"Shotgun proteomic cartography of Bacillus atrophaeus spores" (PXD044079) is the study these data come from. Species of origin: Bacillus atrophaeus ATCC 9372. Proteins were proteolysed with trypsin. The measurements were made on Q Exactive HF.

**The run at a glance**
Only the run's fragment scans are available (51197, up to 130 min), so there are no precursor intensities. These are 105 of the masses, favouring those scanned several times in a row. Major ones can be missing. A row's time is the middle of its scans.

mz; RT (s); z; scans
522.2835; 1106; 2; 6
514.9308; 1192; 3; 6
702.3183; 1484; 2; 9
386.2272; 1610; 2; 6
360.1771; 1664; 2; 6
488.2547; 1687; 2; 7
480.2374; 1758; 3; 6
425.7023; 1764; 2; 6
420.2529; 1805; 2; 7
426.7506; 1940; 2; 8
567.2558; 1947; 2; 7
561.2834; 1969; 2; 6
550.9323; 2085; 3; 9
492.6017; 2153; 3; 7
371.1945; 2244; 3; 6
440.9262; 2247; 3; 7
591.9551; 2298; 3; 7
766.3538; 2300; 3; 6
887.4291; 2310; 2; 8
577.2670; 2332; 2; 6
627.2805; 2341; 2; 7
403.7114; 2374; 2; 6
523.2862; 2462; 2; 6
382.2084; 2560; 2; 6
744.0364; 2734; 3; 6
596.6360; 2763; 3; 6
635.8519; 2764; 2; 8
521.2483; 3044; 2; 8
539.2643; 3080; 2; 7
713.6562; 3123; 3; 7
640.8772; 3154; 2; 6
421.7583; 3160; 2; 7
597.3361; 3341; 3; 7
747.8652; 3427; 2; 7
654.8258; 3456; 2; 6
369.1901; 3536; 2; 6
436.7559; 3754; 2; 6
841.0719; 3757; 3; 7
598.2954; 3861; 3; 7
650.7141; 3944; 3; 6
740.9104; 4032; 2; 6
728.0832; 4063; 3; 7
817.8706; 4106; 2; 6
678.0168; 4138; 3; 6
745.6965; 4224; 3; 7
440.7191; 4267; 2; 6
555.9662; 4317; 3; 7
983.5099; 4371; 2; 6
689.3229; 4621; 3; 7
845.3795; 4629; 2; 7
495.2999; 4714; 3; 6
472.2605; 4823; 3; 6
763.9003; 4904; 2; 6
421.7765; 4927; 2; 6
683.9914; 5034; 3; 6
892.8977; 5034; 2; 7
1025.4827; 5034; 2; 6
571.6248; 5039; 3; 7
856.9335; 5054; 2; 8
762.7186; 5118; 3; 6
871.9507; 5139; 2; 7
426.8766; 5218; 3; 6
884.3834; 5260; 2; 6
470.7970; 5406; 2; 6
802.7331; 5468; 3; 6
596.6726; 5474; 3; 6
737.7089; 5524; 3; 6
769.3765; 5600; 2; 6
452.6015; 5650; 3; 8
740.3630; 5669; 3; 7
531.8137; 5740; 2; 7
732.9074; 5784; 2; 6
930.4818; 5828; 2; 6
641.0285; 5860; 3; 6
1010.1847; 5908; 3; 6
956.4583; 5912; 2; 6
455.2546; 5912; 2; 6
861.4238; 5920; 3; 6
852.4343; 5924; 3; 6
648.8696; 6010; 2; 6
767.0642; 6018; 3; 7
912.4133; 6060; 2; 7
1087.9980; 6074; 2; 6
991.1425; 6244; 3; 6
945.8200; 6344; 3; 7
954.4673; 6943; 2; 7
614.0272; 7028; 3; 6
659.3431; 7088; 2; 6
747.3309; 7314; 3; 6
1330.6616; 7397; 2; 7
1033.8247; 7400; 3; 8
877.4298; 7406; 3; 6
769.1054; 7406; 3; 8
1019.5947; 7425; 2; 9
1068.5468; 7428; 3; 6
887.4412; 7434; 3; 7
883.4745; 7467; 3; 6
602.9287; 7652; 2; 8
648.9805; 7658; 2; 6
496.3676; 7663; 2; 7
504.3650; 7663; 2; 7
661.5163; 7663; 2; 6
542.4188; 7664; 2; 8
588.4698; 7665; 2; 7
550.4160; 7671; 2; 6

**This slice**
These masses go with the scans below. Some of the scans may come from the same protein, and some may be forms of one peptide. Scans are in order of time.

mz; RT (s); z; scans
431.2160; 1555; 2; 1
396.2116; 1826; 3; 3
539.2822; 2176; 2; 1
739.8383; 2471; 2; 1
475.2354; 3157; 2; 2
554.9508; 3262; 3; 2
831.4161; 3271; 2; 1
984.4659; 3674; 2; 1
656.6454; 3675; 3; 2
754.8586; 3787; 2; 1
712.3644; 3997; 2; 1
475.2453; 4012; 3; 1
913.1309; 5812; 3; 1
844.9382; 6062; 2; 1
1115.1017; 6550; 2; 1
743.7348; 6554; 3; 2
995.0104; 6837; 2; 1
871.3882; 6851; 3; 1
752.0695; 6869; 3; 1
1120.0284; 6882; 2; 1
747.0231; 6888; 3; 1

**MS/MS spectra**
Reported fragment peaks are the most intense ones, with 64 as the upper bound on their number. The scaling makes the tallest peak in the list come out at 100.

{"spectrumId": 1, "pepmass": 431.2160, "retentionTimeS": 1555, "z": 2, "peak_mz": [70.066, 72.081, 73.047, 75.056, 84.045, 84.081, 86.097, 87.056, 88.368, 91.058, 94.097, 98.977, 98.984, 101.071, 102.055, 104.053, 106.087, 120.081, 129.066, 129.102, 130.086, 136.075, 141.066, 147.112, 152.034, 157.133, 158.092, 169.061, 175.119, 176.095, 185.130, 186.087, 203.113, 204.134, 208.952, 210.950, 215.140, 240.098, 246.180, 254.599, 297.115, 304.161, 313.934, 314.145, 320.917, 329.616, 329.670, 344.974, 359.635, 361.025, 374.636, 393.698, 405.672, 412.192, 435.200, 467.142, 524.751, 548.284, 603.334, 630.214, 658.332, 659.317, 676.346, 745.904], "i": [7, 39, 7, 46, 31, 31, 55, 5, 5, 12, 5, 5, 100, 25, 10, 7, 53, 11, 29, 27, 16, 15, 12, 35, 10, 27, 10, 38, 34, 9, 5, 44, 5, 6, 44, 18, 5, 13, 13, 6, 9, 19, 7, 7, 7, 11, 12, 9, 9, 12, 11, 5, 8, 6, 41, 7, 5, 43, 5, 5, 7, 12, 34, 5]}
Top hit: GQQLMER
How sure: 99%
Other contenders: n/a
Source protein: Enoyl-CoA hydratase (BATR1942_12030, A0ABM5LZS2)
Peak assignments:
175.119 → y1 +R
304.161 → y2 +E
435.200 → y3 +M
548.284 → y4 +L
676.346 → y5 +Q
186.087 → b2 +GQ
314.145 → b3 +Q
658.332 → y5-18
659.317 → y5-17
329.670 → y5-18^2
393.698 → y6-18^2
169.061 → b2-17
297.115 → b3-17
158.092 → a2
84.045 → imm E-18
86.097 → imm L/I
101.071 → imm Q
102.055 → imm E
104.053 → imm M

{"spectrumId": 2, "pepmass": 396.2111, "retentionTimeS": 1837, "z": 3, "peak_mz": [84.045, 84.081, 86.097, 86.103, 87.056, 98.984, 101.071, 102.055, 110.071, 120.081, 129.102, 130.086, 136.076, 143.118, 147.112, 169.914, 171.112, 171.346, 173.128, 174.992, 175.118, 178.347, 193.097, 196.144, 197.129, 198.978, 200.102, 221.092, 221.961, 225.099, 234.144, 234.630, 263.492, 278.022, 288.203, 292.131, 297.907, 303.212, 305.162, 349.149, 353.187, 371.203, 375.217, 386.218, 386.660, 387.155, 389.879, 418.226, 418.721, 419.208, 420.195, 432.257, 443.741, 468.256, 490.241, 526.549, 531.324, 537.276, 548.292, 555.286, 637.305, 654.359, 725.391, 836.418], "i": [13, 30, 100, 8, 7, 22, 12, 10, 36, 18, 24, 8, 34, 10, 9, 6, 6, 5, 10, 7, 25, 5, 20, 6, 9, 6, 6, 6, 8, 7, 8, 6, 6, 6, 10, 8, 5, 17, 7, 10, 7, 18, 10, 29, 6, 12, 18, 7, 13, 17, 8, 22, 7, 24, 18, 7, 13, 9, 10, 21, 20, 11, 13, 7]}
Top hit: LGYQAVSPHSK
How sure: 99%
Other contenders: n/a
Source protein: Quinol oxidase subunit 2 (BATR1942_17005, A0ABM5M2A7)
Peak assignments:
147.112 → y1 +K
234.144 → y2 +S
371.203 → y3 +H
468.256 → y4 +P
234.630 → y4^2
555.286 → y5 +S
654.359 → y6 +V
725.391 → y7 +A
537.276 → y10^2 +GYQ
171.112 → b2 +LG
129.102 → y1-18
130.086 → y1-17
353.187 → y3-18
836.418 → y8-17
418.226 → y8-18^2
418.721 → y8-17^2
143.118 → a2
349.149 → int. GYQ
84.045 → imm Q-17
84.081 → imm K-17
86.097 → imm L/I
101.071 → imm Q
110.071 → imm H
136.076 → imm Y

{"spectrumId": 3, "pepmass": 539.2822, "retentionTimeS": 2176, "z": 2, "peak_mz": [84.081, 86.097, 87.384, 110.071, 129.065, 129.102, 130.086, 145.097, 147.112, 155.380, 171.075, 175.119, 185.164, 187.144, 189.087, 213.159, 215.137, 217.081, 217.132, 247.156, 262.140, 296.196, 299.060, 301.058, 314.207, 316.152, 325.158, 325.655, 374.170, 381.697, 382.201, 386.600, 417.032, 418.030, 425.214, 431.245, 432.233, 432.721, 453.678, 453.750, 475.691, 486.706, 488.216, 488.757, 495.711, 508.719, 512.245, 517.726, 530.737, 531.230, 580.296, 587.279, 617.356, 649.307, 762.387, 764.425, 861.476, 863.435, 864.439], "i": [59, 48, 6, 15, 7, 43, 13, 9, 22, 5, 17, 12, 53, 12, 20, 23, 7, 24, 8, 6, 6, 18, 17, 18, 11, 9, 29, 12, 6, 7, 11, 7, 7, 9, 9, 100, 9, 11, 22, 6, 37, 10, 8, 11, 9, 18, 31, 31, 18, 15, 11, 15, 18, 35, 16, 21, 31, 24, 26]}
Top hit: TDPFENVKK
How sure: 99%
Other contenders: n/a
Source protein: Quinol oxidase subunit 2 (BATR1942_17005, A0ABM5M2A7)
Peak assignments:
147.112 → y1 +K
617.356 → y5
764.425 → y6 +F
861.476 → y7 +P
431.245 → y7^2
488.757 → y8^2 +D
217.081 → b2 +TD
129.102 → y1-18
130.086 → y1-17
189.087 → a2
374.170 → int. PFE
488.216 → int. PFEN
587.279 → int. PFENV
84.081 → imm K-17
Probably co-isolated: LVTLHSSYR/2 at m/z 538.30, with y1 175.119, b2 213.159, b3 314.207, y3 425.214, y4 512.245, y6 762.387, y7 863.435

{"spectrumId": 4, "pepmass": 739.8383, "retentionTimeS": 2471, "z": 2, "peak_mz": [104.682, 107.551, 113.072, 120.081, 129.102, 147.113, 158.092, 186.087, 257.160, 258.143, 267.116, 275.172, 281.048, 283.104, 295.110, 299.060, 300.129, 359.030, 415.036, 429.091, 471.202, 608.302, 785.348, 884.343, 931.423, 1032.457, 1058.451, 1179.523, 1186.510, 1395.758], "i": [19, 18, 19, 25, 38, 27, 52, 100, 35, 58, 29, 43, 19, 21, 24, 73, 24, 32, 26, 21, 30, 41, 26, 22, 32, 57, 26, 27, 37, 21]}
Top hit: NANFTGEHFADQK
How sure: 99%
Other contenders: n/a
Source protein: Quinol oxidase subunit 2 (BATR1942_17005, A0ABM5M2A7)
Peak assignments:
147.113 → y1 +K
275.172 → y2 +Q
608.302 → y5 +FAD
931.423 → y8 +GEH
1032.457 → y9 +T
1179.523 → y10 +F
186.087 → b2 +NA
300.129 → b3 +N
129.102 → y1-18
257.160 → y2-18
258.143 → y2-17
283.104 → b3-17
1186.510 → b11-18
158.092 → a2
120.081 → imm F

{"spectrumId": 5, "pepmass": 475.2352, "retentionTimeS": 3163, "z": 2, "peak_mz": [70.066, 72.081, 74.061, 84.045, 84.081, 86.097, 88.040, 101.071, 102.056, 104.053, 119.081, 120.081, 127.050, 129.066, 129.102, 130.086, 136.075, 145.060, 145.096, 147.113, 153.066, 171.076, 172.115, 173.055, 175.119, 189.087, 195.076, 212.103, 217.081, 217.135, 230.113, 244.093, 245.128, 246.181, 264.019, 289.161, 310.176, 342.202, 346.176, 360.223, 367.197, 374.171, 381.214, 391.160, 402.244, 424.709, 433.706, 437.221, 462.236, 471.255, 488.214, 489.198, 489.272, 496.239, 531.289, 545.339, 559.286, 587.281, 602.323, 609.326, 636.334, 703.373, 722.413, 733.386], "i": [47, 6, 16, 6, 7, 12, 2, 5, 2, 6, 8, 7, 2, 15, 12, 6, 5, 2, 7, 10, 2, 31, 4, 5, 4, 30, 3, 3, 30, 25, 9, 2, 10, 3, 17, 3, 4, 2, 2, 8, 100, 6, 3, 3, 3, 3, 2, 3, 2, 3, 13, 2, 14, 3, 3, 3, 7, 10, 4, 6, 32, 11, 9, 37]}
Against scan 3, the neutral mass is about 128.09 Da lighter. Recurring here: scan 3's b2 and y1. Shifted by that mass, divided by the ion's charge: scan 3's y6 to 636.334 (y5 here), y7 to 733.386 (y6 here), y7^2 to 367.197 (y6^2 here), y8^2 to 424.709 (y7^2 here).
Top hit: TDPFENVK
How sure: 99%
Other contenders: n/a
Source protein: Quinol oxidase subunit 2 (BATR1942_17005, A0ABM5M2A7)
Peak assignments:
147.113 → y1 +K
246.181 → y2 +V
360.223 → y3 +N
636.334 → y5 +FE
733.386 → y6 +P
367.197 → y6^2
424.709 → y7^2 +D
217.081 → b2 +TD
129.102 → y1-18
130.086 → y1-17
471.255 → y4-18
74.061 → a1
189.087 → a2
217.135 → int. PF-28
244.093 → int. EN
245.128 → int. PF
374.171 → int. PFE
391.160 → int. FEN
488.214 → int. PFEN
489.198 → int. DPFE
587.281 → int. PFENV
70.066 → imm P
72.081 → imm V
84.045 → imm E-18
84.081 → imm K-17
88.040 → imm D
102.056 → imm E
120.081 → imm F

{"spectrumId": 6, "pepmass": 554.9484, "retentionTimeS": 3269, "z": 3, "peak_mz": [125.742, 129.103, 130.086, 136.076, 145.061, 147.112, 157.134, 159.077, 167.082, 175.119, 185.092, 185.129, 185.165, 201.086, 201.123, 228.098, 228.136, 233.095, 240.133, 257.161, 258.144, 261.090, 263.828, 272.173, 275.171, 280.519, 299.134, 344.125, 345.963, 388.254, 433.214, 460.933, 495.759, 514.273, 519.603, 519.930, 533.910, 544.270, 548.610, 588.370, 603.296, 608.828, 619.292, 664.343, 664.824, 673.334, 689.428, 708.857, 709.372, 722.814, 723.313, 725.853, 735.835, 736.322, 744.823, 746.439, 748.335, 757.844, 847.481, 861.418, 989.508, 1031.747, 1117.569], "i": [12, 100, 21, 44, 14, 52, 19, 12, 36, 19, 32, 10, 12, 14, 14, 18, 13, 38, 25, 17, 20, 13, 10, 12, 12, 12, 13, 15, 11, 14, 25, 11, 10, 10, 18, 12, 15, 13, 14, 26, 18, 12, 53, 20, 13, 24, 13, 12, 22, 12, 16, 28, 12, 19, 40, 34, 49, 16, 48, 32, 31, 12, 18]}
Top hit: SGTAEVQKLEWSNGR via the M+1 peak
How sure: 99%
Other contenders: n/a
Source protein: YtmB (BATR1942_13070, A0ABM5M068)
Peak assignments:
175.119 → y1 +R
433.214 → y4 +SNG
619.292 → y5 +W
748.335 → y6 +E
861.418 → y7 +L
989.508 → y8 +K
1117.569 → y9 +Q
608.828 → y10^2 +V
673.334 → y11^2 +E
708.857 → y12^2 +A
145.061 → b2 +SG
664.343 → y11-18^2
664.824 → y11-17^2
228.098 → b3-18
299.134 → b4-18
735.835 → b14-17^2
548.610 → precursor-18^3

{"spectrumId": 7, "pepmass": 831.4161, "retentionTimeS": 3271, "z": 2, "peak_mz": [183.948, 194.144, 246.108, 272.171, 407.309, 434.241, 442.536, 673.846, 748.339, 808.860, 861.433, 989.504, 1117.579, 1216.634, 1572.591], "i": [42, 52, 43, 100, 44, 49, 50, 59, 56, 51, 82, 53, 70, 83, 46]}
Top hit: SGTAEVQKLEWSNGR
How sure: 90%
Other contenders: n/a
Source protein: YtmB (BATR1942_13070, A0ABM5M068)
Peak assignments:
748.339 → y6
861.433 → y7 +L
989.504 → y8 +K
1117.579 → y9 +Q
1216.634 → y10 +V
246.108 → b3 +SGT

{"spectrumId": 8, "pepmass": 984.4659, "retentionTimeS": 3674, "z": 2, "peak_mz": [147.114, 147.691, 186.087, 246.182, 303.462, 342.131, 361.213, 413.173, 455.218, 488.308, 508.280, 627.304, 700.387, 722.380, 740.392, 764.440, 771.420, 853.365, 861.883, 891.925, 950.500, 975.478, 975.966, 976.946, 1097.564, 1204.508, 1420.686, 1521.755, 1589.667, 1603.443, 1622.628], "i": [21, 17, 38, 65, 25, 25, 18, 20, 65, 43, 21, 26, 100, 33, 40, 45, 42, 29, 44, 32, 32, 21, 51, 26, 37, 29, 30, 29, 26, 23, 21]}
Against scan 4, the neutral mass is about 489.26 Da heavier. Shared peaks include scan 4's b2 and y1. Shifted by that mass: that scan's y2 to 764.440 (y6 here), y5 to 1097.564 (y9 here), y8 to 1420.686 (y12 here).
Top hit: NANFTGEHFADQKFDVK
How sure: 99%
Other contenders: n/a
Source protein: Quinol oxidase subunit 2 (BATR1942_17005, A0ABM5M2A7)
Peak assignments:
147.114 → y1 +K
246.182 → y2 +V
361.213 → y3 +D
508.280 → y4 +F
764.440 → y6 +QK
950.500 → y8 +AD
1097.564 → y9 +F
1420.686 → y12 +GEH
1521.755 → y13 +T
891.925 → y15^2 +NF
186.087 → b2 +NA
1204.508 → b11
861.883 → b15^2
853.365 → b8-18
975.478 → precursor-18^2
975.966 → precursor-17^2

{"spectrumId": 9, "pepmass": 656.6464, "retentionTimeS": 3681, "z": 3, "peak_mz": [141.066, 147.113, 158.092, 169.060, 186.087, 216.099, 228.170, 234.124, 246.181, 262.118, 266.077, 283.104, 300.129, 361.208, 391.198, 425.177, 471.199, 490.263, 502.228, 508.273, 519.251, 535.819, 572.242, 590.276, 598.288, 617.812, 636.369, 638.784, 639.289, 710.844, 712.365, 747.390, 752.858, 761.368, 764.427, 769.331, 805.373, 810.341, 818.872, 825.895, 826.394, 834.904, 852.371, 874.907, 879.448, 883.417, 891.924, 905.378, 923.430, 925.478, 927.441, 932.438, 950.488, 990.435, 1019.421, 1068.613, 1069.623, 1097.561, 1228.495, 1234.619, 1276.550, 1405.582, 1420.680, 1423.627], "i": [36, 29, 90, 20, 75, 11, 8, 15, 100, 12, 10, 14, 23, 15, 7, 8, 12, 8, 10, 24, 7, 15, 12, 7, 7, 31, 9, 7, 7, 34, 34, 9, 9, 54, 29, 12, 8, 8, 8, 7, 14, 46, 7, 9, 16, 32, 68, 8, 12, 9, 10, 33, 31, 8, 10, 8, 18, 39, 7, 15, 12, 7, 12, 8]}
Same neutral mass as scan 8, in a different charge state and at about the same time. Recurring here: that scan's y2, y3, y4, y6, y8, y9, y12 and y15^2.
Top hit: NANFTGEHFADQKFDVK
How sure: 99%
Other contenders: n/a
Source protein: Quinol oxidase subunit 2 (BATR1942_17005, A0ABM5M2A7)
Peak assignments:
147.113 → y1 +K
246.181 → y2 +V
361.208 → y3 +D
508.273 → y4 +F
636.369 → y5 +K
764.427 → y6 +Q
879.448 → y7 +D
950.488 → y8 +A
1097.561 → y9 +F
1234.619 → y10 +H
617.812 → y10^2
1420.680 → y12 +GE
710.844 → y12^2
761.368 → y13^2 +T
834.904 → y14^2 +F
891.924 → y15^2 +N
927.441 → y16^2 +A
186.087 → b2 +NA
300.129 → b3 +N
228.170 → y2-18
490.263 → y4-18
752.858 → y13-17^2
825.895 → y14-18^2
826.394 → y14-17^2
883.417 → y15-17^2
169.060 → b2-17
283.104 → b3-17
158.092 → a2
234.124 → int. NF-28
262.118 → int. NF
391.198 → int. KFD
425.177 → int. TGEH
471.199 → int. GEHF
519.251 → int. DQKF

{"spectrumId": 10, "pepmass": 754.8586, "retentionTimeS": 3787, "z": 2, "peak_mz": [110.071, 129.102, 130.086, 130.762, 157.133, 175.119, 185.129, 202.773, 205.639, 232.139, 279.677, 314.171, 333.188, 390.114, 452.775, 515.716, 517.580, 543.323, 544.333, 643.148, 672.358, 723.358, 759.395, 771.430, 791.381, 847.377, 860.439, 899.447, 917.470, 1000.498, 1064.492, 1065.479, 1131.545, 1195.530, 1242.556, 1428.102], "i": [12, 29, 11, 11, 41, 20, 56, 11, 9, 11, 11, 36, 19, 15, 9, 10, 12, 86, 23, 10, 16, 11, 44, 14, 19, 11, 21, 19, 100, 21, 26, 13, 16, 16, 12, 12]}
Top hit: ALEMM(+15.99)GTSEPITGR
How sure: 98%
Other contenders: n/a
Source protein: Enoyl-CoA hydratase (BATR1942_12030, A0ABM5LZS2)
Peak assignments:
175.119 → y1 +R
232.139 → y2 +G
333.188 → y3 +T
543.323 → y5 +PI
672.358 → y6 +E
759.395 → y7 +S
860.439 → y8 +T
917.470 → y9 +G
1064.492 → y10 +M(+15.99)
1195.530 → y11 +M
185.129 → b2 +AL
314.171 → b3 +E
899.447 → y9-18
1000.498 → y10-64
1131.545 → y11-64
157.133 → a2

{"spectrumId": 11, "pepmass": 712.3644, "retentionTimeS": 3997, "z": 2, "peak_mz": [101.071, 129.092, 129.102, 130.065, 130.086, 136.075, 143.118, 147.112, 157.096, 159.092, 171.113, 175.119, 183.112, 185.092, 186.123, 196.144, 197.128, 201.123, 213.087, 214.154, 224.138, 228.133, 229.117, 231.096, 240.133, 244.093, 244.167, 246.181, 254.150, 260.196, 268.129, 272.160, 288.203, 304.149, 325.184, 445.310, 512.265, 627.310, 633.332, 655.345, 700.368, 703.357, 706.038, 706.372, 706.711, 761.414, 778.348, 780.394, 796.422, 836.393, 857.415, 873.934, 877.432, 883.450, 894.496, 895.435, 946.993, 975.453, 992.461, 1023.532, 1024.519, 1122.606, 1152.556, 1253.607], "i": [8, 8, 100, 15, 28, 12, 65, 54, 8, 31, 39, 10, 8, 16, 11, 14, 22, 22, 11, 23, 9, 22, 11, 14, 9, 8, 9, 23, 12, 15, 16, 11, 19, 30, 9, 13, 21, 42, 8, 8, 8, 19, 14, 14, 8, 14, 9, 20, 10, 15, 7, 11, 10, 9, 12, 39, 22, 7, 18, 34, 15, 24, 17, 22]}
Top hit: AVTEKDFNSWVK
How sure: 99%
Other contenders: n/a
Source protein: Quinol oxidase subunit 2 (BATR1942_17005, A0ABM5M2A7)
Peak assignments:
147.112 → y1 +K
246.181 → y2 +V
633.332 → y5 +NSW
780.394 → y6 +F
895.435 → y7 +D
1023.532 → y8 +K
512.265 → y8^2
1152.556 → y9 +E
1253.607 → y10 +T
627.310 → y10^2
171.113 → b2 +AV
272.160 → b3 +T
992.461 → b9
129.102 → y1-18
130.086 → y1-17
254.150 → b3-18
143.118 → a2
244.167 → a3
703.357 → precursor-18^2
183.112 → int. VT-18
201.123 → int. VT
213.087 → int. TE-18
231.096 → int. TE
159.092 → imm W

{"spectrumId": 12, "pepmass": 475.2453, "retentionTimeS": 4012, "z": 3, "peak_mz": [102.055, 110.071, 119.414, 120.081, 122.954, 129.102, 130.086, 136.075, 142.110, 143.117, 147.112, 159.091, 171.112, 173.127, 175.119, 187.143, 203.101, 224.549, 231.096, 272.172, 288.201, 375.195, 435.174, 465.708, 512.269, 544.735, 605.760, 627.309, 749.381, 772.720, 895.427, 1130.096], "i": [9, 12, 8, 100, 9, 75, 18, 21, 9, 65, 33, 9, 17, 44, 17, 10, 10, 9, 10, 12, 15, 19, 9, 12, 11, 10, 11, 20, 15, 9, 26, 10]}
The same neutral mass as scan 11, at another charge and at about the same time. Shared peaks include that scan's b2, y1, y7, y8^2 and y10^2.
Top hit: AVTEKDFNSWVK
How sure: 90%
Other contenders: n/a
Source protein: Quinol oxidase subunit 2 (BATR1942_17005, A0ABM5M2A7)
Peak assignments:
147.112 → y1 +K
895.427 → y7
512.269 → y8^2 +K
627.309 → y10^2 +TE
171.112 → b2 +AV
129.102 → y1-18
130.086 → y1-17
143.117 → a2
203.101 → int. TE-28
231.096 → int. TE
102.055 → imm E
120.081 → imm F
159.091 → imm W

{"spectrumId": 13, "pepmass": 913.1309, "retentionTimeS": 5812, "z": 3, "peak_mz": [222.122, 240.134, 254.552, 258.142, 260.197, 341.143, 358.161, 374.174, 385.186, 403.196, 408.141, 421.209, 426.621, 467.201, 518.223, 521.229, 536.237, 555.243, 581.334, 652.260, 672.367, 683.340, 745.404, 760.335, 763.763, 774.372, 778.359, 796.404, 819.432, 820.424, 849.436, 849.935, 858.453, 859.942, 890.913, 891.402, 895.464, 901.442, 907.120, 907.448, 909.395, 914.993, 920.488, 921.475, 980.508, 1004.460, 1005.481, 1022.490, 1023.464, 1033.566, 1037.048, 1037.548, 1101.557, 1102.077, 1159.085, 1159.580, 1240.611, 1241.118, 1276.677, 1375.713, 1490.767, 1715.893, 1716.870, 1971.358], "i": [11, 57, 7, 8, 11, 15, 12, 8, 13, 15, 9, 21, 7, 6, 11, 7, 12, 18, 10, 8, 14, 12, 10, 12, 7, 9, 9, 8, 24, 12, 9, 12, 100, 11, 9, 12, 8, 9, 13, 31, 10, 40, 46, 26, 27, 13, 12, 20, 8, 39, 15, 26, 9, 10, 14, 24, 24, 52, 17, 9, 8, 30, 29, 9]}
Top hit: EKYDELMLPENVDKLTFSSTHLK
How sure: 99%
Other contenders: n/a
Source protein: Quinol oxidase subunit 2 (BATR1942_17005, A0ABM5M2A7)
Peak assignments:
260.197 → y2 +LK
672.367 → y6
819.432 → y7 +F
920.488 → y8 +T
1033.566 → y9 +L
581.334 → y10^2 +K
1276.677 → y11 +D
745.404 → y13^2 +NV
1715.893 → y15 +PE
858.453 → y15^2
914.993 → y16^2 +L
980.508 → y17^2 +M
1037.048 → y18^2 +L
1101.557 → y19^2 +E
1159.085 → y20^2 +D
1240.611 → y21^2 +Y
258.142 → b2 +EK
421.209 → b3 +Y
536.237 → b4 +D
778.359 → b6 +EL
909.395 → b7 +M
1022.490 → b8 +L
849.436 → y15-18^2
849.935 → y15-17^2
240.134 → b2-18
403.196 → b3-18
518.223 → b4-18
891.402 → b7-18
1004.460 → b8-18
907.120 → precursor-18^3
907.448 → precursor-17^3
341.143 → int. PEN
358.161 → int. DEL
374.174 → int. ELM
408.141 → int. YDE
555.243 → int. PENVD
1037.548 → y18^2 M+1
1159.580 → y20^2 M+1
1241.118 → y21^2 M+1

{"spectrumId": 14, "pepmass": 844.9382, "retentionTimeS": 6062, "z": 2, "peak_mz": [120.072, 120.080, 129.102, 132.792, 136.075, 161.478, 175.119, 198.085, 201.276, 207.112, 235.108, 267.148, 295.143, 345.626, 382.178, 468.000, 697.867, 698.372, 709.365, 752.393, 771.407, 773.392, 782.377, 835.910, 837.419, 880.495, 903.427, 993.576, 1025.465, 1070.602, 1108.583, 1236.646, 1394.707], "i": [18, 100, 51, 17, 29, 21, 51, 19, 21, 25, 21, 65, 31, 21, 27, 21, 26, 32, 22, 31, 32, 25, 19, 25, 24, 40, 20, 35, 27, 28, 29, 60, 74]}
Top hit: FFSAGADIKEFTSLR
How sure: 99%
Other contenders: n/a
Source protein: Enoyl-CoA hydratase (BATR1942_12030, A0ABM5LZS2)
Peak assignments:
175.119 → y1 +R
752.393 → y6
880.495 → y7 +K
993.576 → y8 +I
1108.583 → y9 +D
1236.646 → y11 +GA
1394.707 → y13 +SA
697.867 → y13^2
771.407 → y14^2 +F
295.143 → b2 +FF
382.178 → b3 +S
267.148 → a2
207.112 → int. FS-28
235.108 → int. FS
120.080 → imm F
698.372 → y13^2 M+1

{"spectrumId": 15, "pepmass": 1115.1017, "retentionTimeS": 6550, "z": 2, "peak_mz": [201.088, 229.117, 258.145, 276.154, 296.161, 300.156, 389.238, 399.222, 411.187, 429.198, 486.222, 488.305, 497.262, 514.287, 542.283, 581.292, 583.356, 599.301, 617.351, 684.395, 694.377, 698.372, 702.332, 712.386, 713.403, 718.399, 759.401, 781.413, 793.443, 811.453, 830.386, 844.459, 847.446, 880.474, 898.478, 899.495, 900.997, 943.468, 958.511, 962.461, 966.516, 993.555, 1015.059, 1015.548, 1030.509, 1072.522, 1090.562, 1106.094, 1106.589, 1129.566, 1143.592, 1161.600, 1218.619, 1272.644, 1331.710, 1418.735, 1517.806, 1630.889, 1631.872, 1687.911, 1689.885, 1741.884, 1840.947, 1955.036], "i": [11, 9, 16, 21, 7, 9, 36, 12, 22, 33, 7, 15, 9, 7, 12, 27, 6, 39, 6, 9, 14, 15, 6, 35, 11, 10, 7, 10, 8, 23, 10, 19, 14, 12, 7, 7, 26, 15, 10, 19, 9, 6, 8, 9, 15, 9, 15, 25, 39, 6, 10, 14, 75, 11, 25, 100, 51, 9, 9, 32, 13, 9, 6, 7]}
Top hit: EALDLGLVSIGAKDETEVLEK
How sure: 99%
Other contenders: n/a
Source protein: Enoyl-CoA hydratase (BATR1942_12030, A0ABM5LZS2)
Peak assignments:
276.154 → y2 +EK
389.238 → y3 +L
488.305 → y4 +V
617.351 → y5 +E
718.399 → y6 +T
847.446 → y7 +E
962.461 → y8 +D
1090.562 → y9 +K
1161.600 → y10 +A
1218.619 → y11 +G
1331.710 → y12 +I
1418.735 → y13 +S
1517.806 → y14 +V
759.401 → y14^2
1630.889 → y15 +L
1687.911 → y16 +G
844.459 → y16^2
900.997 → y17^2 +L
958.511 → y18^2 +D
1015.059 → y19^2 +L
201.088 → b2 +EA
429.198 → b4 +LD
542.283 → b5 +L
599.301 → b6 +G
712.386 → b7 +L
811.453 → b8 +V
898.478 → b9 +S
1741.884 → b17
1840.947 → b18 +V
258.145 → y2-18
1143.592 → y10-18
296.161 → b3-18
411.187 → b4-18
581.292 → b6-18
694.377 → b7-18
793.443 → b8-18
880.474 → b9-18
993.555 → b10-18
514.287 → a5
684.395 → a7
1106.094 → precursor-18^2
1106.589 → precursor-17^2
229.117 → int. LD
300.156 → int. ALD
399.222 → int. LDLG

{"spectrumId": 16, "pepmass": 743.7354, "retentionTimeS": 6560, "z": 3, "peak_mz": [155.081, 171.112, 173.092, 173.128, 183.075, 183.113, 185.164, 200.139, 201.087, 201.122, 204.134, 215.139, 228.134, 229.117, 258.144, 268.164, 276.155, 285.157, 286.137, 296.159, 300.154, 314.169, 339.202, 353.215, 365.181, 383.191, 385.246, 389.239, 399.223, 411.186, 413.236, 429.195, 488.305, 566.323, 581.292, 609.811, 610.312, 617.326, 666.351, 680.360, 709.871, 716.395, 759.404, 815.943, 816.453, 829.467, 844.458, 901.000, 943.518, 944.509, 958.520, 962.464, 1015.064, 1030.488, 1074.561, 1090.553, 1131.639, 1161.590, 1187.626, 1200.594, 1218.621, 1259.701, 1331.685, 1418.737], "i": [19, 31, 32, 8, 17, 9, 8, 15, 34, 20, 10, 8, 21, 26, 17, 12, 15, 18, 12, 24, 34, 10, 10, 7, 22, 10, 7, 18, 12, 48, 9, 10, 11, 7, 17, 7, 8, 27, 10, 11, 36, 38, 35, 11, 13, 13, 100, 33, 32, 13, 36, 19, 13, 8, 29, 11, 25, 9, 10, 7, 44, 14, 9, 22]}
Same neutral mass as scan 15, at another charge and at about the same time. Recurring here: that scan's y11, y12, y13, y14^2, y16^2, y17^2, y18^2 and y19^2.
Top hit: EALDLGLVSIGAKDETEVLEK
How sure: 99%
Other contenders: n/a
Source protein: Enoyl-CoA hydratase (BATR1942_12030, A0ABM5LZS2)
Peak assignments:
276.155 → y2 +EK
389.239 → y3 +L
488.305 → y4 +V
962.464 → y8
1090.553 → y9 +K
1161.590 → y10 +A
581.292 → y10^2
1218.621 → y11 +G
609.811 → y11^2
1331.685 → y12 +I
666.351 → y12^2
1418.737 → y13 +S
709.871 → y13^2
759.404 → y14^2 +V
815.943 → y15^2 +L
844.458 → y16^2 +G
901.000 → y17^2 +L
958.520 → y18^2 +D
1015.064 → y19^2 +L
201.087 → b2 +EA
314.169 → b3 +L
429.195 → b4 +D
258.144 → y2-18
1200.594 → y11-18
183.075 → b2-18
296.159 → b3-18
411.186 → b4-18
173.092 → a2
171.112 → int. LG
173.128 → int. SI-28
183.113 → int. SI-18
200.139 → int. AK
201.122 → int. SI
229.117 → int. LD
286.137 → int. DLG
300.154 → int. ALD
399.223 → int. LDLG
413.236 → int. ALDL
610.312 → y11^2 M+1

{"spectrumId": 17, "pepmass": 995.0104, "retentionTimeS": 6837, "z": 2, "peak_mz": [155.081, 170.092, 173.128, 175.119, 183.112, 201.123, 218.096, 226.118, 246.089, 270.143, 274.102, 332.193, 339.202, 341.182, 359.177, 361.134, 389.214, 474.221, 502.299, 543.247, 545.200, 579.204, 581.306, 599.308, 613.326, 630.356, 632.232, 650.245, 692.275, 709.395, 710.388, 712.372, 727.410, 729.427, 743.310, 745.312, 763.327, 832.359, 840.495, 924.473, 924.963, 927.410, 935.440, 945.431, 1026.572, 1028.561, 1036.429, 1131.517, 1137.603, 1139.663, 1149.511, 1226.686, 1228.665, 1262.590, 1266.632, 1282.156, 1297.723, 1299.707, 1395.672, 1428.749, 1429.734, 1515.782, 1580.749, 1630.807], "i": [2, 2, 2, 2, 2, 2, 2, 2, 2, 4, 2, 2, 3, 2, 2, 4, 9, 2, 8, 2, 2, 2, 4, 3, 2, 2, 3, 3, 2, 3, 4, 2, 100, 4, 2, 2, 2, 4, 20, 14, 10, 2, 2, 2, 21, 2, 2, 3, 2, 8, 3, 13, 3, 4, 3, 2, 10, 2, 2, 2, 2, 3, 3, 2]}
Top hit: ISSADSMASLWIPQLGGQK
How sure: 99%
Other contenders: n/a
Source protein: Quinol oxidase subunit 2 (BATR1942_17005, A0ABM5M2A7)
Peak assignments:
332.193 → y3 +GQK
389.214 → y4 +G
502.299 → y5 +L
630.356 → y6 +Q
727.410 → y7 +P
840.495 → y8 +I
1026.572 → y9 +W
1139.663 → y10 +L
1226.686 → y11 +S
1297.723 → y12 +A
1428.749 → y13 +M
1515.782 → y14 +S
1630.807 → y15 +D
201.123 → b2 +IS
474.221 → b5 +SAD
763.327 → b8 +SMA
1149.511 → b11 +SLW
1262.590 → b12 +I
613.326 → y6-17
710.388 → y7-17
183.112 → b2-18
270.143 → b3-18
341.182 → b4-18
543.247 → b6-18
745.312 → b8-18
832.359 → b9-18
945.431 → b10-18
1131.517 → b11-18
173.128 → a2
226.118 → int. PQ
274.102 → int. SAD
339.202 → int. IPQ
361.134 → int. SSAD
581.306 → int. PQLGGQ

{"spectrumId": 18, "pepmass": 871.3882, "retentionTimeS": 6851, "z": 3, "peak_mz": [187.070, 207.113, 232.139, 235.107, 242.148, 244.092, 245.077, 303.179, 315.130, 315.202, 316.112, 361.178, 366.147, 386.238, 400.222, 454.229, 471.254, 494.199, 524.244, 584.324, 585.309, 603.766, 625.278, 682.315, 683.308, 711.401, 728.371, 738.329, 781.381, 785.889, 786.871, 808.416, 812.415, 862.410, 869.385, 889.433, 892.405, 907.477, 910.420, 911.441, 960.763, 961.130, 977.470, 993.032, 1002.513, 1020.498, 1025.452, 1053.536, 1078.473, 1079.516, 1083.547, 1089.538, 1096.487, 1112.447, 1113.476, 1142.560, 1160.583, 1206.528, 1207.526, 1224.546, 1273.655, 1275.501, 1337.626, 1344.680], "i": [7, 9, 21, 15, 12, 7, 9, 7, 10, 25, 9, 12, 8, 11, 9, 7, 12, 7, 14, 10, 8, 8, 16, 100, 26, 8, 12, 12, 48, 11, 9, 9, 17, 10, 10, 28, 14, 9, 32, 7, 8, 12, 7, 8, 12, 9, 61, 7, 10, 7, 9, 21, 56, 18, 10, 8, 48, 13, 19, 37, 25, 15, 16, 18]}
Top hit: YAMAGMLMDQYLQADEVGTYEGR
How sure: 99%
Other contenders: n/a
Source protein: Quinol oxidase subunit 2 (BATR1942_17005, A0ABM5M2A7)
Peak assignments:
232.139 → y2 +GR
361.178 → y3 +E
524.244 → y4 +Y
682.315 → y6 +GT
781.381 → y7 +V
910.420 → y8 +E
1025.452 → y9 +D
1096.487 → y10 +A
1224.546 → y11 +Q
1337.626 → y12 +L
235.107 → b2 +YA
366.147 → b3 +M
494.199 → b5 +AG
738.329 → b7 +ML
1112.447 → b10 +MDQ
1275.501 → b11 +Y
892.405 → y8-18
1078.473 → y10-18
1206.528 → y11-18
1207.526 → y11-17
603.766 → y11-18^2
207.113 → a2
187.070 → int. AD
242.148 → int. LQ
244.092 → int. DQ
245.077 → int. DE
315.130 → int. QAD
316.112 → int. ADE

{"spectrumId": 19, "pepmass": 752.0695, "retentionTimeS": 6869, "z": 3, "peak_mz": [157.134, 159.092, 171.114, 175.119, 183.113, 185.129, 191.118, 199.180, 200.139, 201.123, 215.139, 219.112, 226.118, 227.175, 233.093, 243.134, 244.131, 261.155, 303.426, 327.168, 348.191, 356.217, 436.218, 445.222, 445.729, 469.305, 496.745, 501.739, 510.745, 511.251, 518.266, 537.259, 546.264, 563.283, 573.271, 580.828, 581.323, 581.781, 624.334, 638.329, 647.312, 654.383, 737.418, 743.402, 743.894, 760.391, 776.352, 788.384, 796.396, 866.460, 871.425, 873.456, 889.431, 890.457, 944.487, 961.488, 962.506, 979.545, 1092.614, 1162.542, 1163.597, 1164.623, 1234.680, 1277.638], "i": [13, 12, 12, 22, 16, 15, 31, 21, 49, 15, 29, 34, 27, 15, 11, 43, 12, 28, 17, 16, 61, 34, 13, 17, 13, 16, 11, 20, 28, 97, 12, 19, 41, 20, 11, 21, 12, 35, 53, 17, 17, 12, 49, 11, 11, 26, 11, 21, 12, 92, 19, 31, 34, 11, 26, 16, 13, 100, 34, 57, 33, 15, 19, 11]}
Top hit: FAEKSPQTMAAIIELLYSNK
How sure: 90%
Other contenders: n/a
Source protein: Enoyl-CoA hydratase (BATR1942_12030, A0ABM5LZS2)
Peak assignments:
261.155 → y2 +NK
348.191 → y3 +S
511.251 → y4 +Y
624.334 → y5 +L
737.418 → y6 +L
866.460 → y7 +E
979.545 → y8 +I
1092.614 → y9 +I
1234.680 → y11 +AA
219.112 → b2 +FA
563.283 → b5 +EKS
788.384 → b7 +PQ
889.431 → b8 +T
445.222 → b8^2
510.745 → b9^2 +M
546.264 → b10^2 +A
1162.542 → b11 +A
581.781 → b11^2
638.329 → b12^2 +I
244.131 → y2-17
962.506 → y8-17
871.425 → b8-18
436.218 → b8-18^2
501.739 → b9-18^2
537.259 → b10-18^2
573.271 → b11-17^2
191.118 → a2
157.134 → int. AI-28
185.129 → int. AI
199.180 → int. II-28
215.139 → int. IE-28
226.118 → int. PQ
227.175 → int. II
233.093 → int. TM
243.134 → int. IE
327.168 → int. PQT
356.217 → int. IIE
469.305 → int. IIEL

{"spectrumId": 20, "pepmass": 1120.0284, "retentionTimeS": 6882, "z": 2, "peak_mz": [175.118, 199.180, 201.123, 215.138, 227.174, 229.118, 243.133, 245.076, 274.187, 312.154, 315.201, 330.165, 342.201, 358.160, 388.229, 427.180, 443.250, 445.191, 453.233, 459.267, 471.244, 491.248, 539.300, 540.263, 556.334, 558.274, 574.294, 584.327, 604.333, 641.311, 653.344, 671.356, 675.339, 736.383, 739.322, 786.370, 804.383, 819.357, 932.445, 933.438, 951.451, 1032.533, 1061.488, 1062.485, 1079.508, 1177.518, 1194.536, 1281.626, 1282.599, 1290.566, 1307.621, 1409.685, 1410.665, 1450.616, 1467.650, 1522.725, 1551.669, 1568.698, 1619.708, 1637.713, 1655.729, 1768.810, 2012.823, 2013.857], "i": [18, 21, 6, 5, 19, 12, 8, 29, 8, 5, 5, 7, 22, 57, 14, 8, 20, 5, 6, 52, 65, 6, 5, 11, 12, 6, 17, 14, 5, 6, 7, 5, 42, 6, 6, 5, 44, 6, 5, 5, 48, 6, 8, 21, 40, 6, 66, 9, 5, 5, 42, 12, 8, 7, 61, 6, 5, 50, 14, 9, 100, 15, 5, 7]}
Top hit: ILDELSTC(+57.02)LDQFETDANVR
How sure: 99%
Other contenders: n/a
Source protein: Enoyl-CoA hydratase (BATR1942_12030, A0ABM5LZS2)
Peak assignments:
175.118 → y1 +R
274.187 → y2 +V
388.229 → y3 +N
459.267 → y4 +A
574.294 → y5 +D
675.339 → y6 +T
804.383 → y7 +E
951.451 → y8 +F
1079.508 → y9 +Q
540.263 → y9^2
1194.536 → y10 +D
1307.621 → y11 +L
1467.650 → y12 +C(+57.02)
1568.698 → y13 +T
1655.729 → y14 +S
1768.810 → y15 +L
227.174 → b2 +IL
342.201 → b3 +D
471.244 → b4 +E
584.327 → b5 +L
671.356 → b6 +S
932.445 → b8 +TC(+57.02)
786.370 → y7-18
933.438 → y8-18
1062.485 → y9-17
1177.518 → y10-17
1450.616 → y12-17
1551.669 → y13-17
1637.713 → y14-18
819.357 → y14-18^2
453.233 → b4-18
653.344 → b6-18
199.180 → a2
443.250 → a4
556.334 → a5
201.123 → int. LS
215.138 → int. EL-28
229.118 → int. LD
243.133 → int. EL
245.076 → int. DE
312.154 → int. ELS-18
330.165 → int. ELS
358.160 → int. LDE
445.191 → int. DELS

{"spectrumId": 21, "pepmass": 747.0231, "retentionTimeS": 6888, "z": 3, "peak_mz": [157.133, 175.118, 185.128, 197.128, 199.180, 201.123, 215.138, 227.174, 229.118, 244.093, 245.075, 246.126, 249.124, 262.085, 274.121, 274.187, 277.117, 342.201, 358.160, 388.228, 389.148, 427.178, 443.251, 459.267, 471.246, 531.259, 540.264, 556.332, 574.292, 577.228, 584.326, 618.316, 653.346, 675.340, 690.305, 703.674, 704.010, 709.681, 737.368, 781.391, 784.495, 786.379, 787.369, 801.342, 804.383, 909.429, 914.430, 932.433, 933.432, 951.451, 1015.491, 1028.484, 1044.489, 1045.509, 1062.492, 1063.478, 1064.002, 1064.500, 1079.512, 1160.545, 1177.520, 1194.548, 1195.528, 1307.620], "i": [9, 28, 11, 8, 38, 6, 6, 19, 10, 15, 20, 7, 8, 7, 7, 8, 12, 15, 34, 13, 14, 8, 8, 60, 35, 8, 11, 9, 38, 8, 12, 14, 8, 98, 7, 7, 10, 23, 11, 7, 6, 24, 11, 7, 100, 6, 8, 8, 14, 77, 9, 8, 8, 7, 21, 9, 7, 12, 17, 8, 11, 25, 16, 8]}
The same neutral mass as scan 20, at another charge and at about the same time. Shared peaks include that scan's y5, y6, y7, y8, y9, y9^2, y10 and y11.
Top hit: ILDELSTC(+57.02)LDQFETDANVR
How sure: 99%
Other contenders: n/a
Source protein: Enoyl-CoA hydratase (BATR1942_12030, A0ABM5LZS2)
Peak assignments:
175.118 → y1 +R
274.187 → y2 +V
388.228 → y3 +N
459.267 → y4 +A
574.292 → y5 +D
675.340 → y6 +T
804.383 → y7 +E
951.451 → y8 +F
1079.512 → y9 +Q
540.264 → y9^2
1194.548 → y10 +D
1307.620 → y11 +L
1063.478 → y18^2
227.174 → b2 +IL
342.201 → b3 +D
471.246 → b4 +E
584.326 → b5 +L
932.433 → b8 +STC(+57.02)
1045.509 → b9 +L
1160.545 → b10 +D
786.379 → y7-18
933.432 → y8-18
1062.492 → y9-17
531.259 → y9-18^2
1177.520 → y10-17
653.346 → b6-18
914.430 → b8-18
199.180 → a2
443.251 → a4
556.332 → a5
201.123 → int. LS
229.118 → int. LD
244.093 → int. DQ
245.075 → int. DE
246.126 → int. C(+57.02)L-28
249.124 → int. FE-28
262.085 → int. TC(+57.02)
274.121 → int. C(+57.02)L
277.117 → int. FE
358.160 → int. LDE
389.148 → int. C(+57.02)LD

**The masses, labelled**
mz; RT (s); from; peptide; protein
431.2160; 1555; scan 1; GQQLMER; Enoyl-CoA hydratase (A0ABM5LZS2)
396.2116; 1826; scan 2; LGYQAVSPHSK; Quinol oxidase subunit 2 (A0ABM5M2A7)
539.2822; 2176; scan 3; TDPFENVKK; Quinol oxidase subunit 2 (A0ABM5M2A7)
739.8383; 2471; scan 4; NANFTGEHFADQK; Quinol oxidase subunit 2 (A0ABM5M2A7)
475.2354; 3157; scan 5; TDPFENVK; Quinol oxidase subunit 2 (A0ABM5M2A7)
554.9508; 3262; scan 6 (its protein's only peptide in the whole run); SGTAEVQKLEWSNGR via the M+1 peak; YtmB (A0ABM5M068) (rests on one peptide)
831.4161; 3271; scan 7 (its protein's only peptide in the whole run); SGTAEVQKLEWSNGR; YtmB (A0ABM5M068) (rests on one peptide)
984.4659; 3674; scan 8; NANFTGEHFADQKFDVK; Quinol oxidase subunit 2 (A0ABM5M2A7)
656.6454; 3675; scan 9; NANFTGEHFADQKFDVK; Quinol oxidase subunit 2 (A0ABM5M2A7)
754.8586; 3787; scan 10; ALEMM(+15.99)GTSEPITGR; Enoyl-CoA hydratase (A0ABM5LZS2)
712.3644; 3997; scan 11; AVTEKDFNSWVK; Quinol oxidase subunit 2 (A0ABM5M2A7)
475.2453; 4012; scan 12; AVTEKDFNSWVK; Quinol oxidase subunit 2 (A0ABM5M2A7)
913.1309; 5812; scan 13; EKYDELMLPENVDKLTFSSTHLK; Quinol oxidase subunit 2 (A0ABM5M2A7)
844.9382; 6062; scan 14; FFSAGADIKEFTSLR; Enoyl-CoA hydratase (A0ABM5LZS2)
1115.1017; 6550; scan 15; EALDLGLVSIGAKDETEVLEK; Enoyl-CoA hydratase (A0ABM5LZS2)
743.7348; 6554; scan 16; EALDLGLVSIGAKDETEVLEK; Enoyl-CoA hydratase (A0ABM5LZS2)
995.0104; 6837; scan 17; ISSADSMASLWIPQLGGQK; Quinol oxidase subunit 2 (A0ABM5M2A7)
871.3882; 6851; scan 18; YAMAGMLMDQYLQADEVGTYEGR; Quinol oxidase subunit 2 (A0ABM5M2A7)
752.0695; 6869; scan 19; FAEKSPQTMAAIIELLYSNK; Enoyl-CoA hydratase (A0ABM5LZS2)
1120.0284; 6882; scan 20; ILDELSTC(+57.02)LDQFETDANVR; Enoyl-CoA hydratase (A0ABM5LZS2)
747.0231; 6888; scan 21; ILDELSTC(+57.02)LDQFETDANVR; Enoyl-CoA hydratase (A0ABM5LZS2)

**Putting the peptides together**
- Scans 1, 10, 14, 15, 16, 19, 20 and 21: 6 peptides of Enoyl-CoA hydratase (BATR1942_12030, A0ABM5LZS2). These scans cover residues 29-47, 57-71, 83-89, 155-189 and 197-216 of its 258 residues.
- Scans 2, 3, 4, 5, 8, 9, 11, 12, 13, 17 and 18: 9 peptides of Quinol oxidase subunit 2 (BATR1942_17005, A0ABM5M2A7). These scans cover residues 166-236, 248-270 and 288-307 of its 318 residues.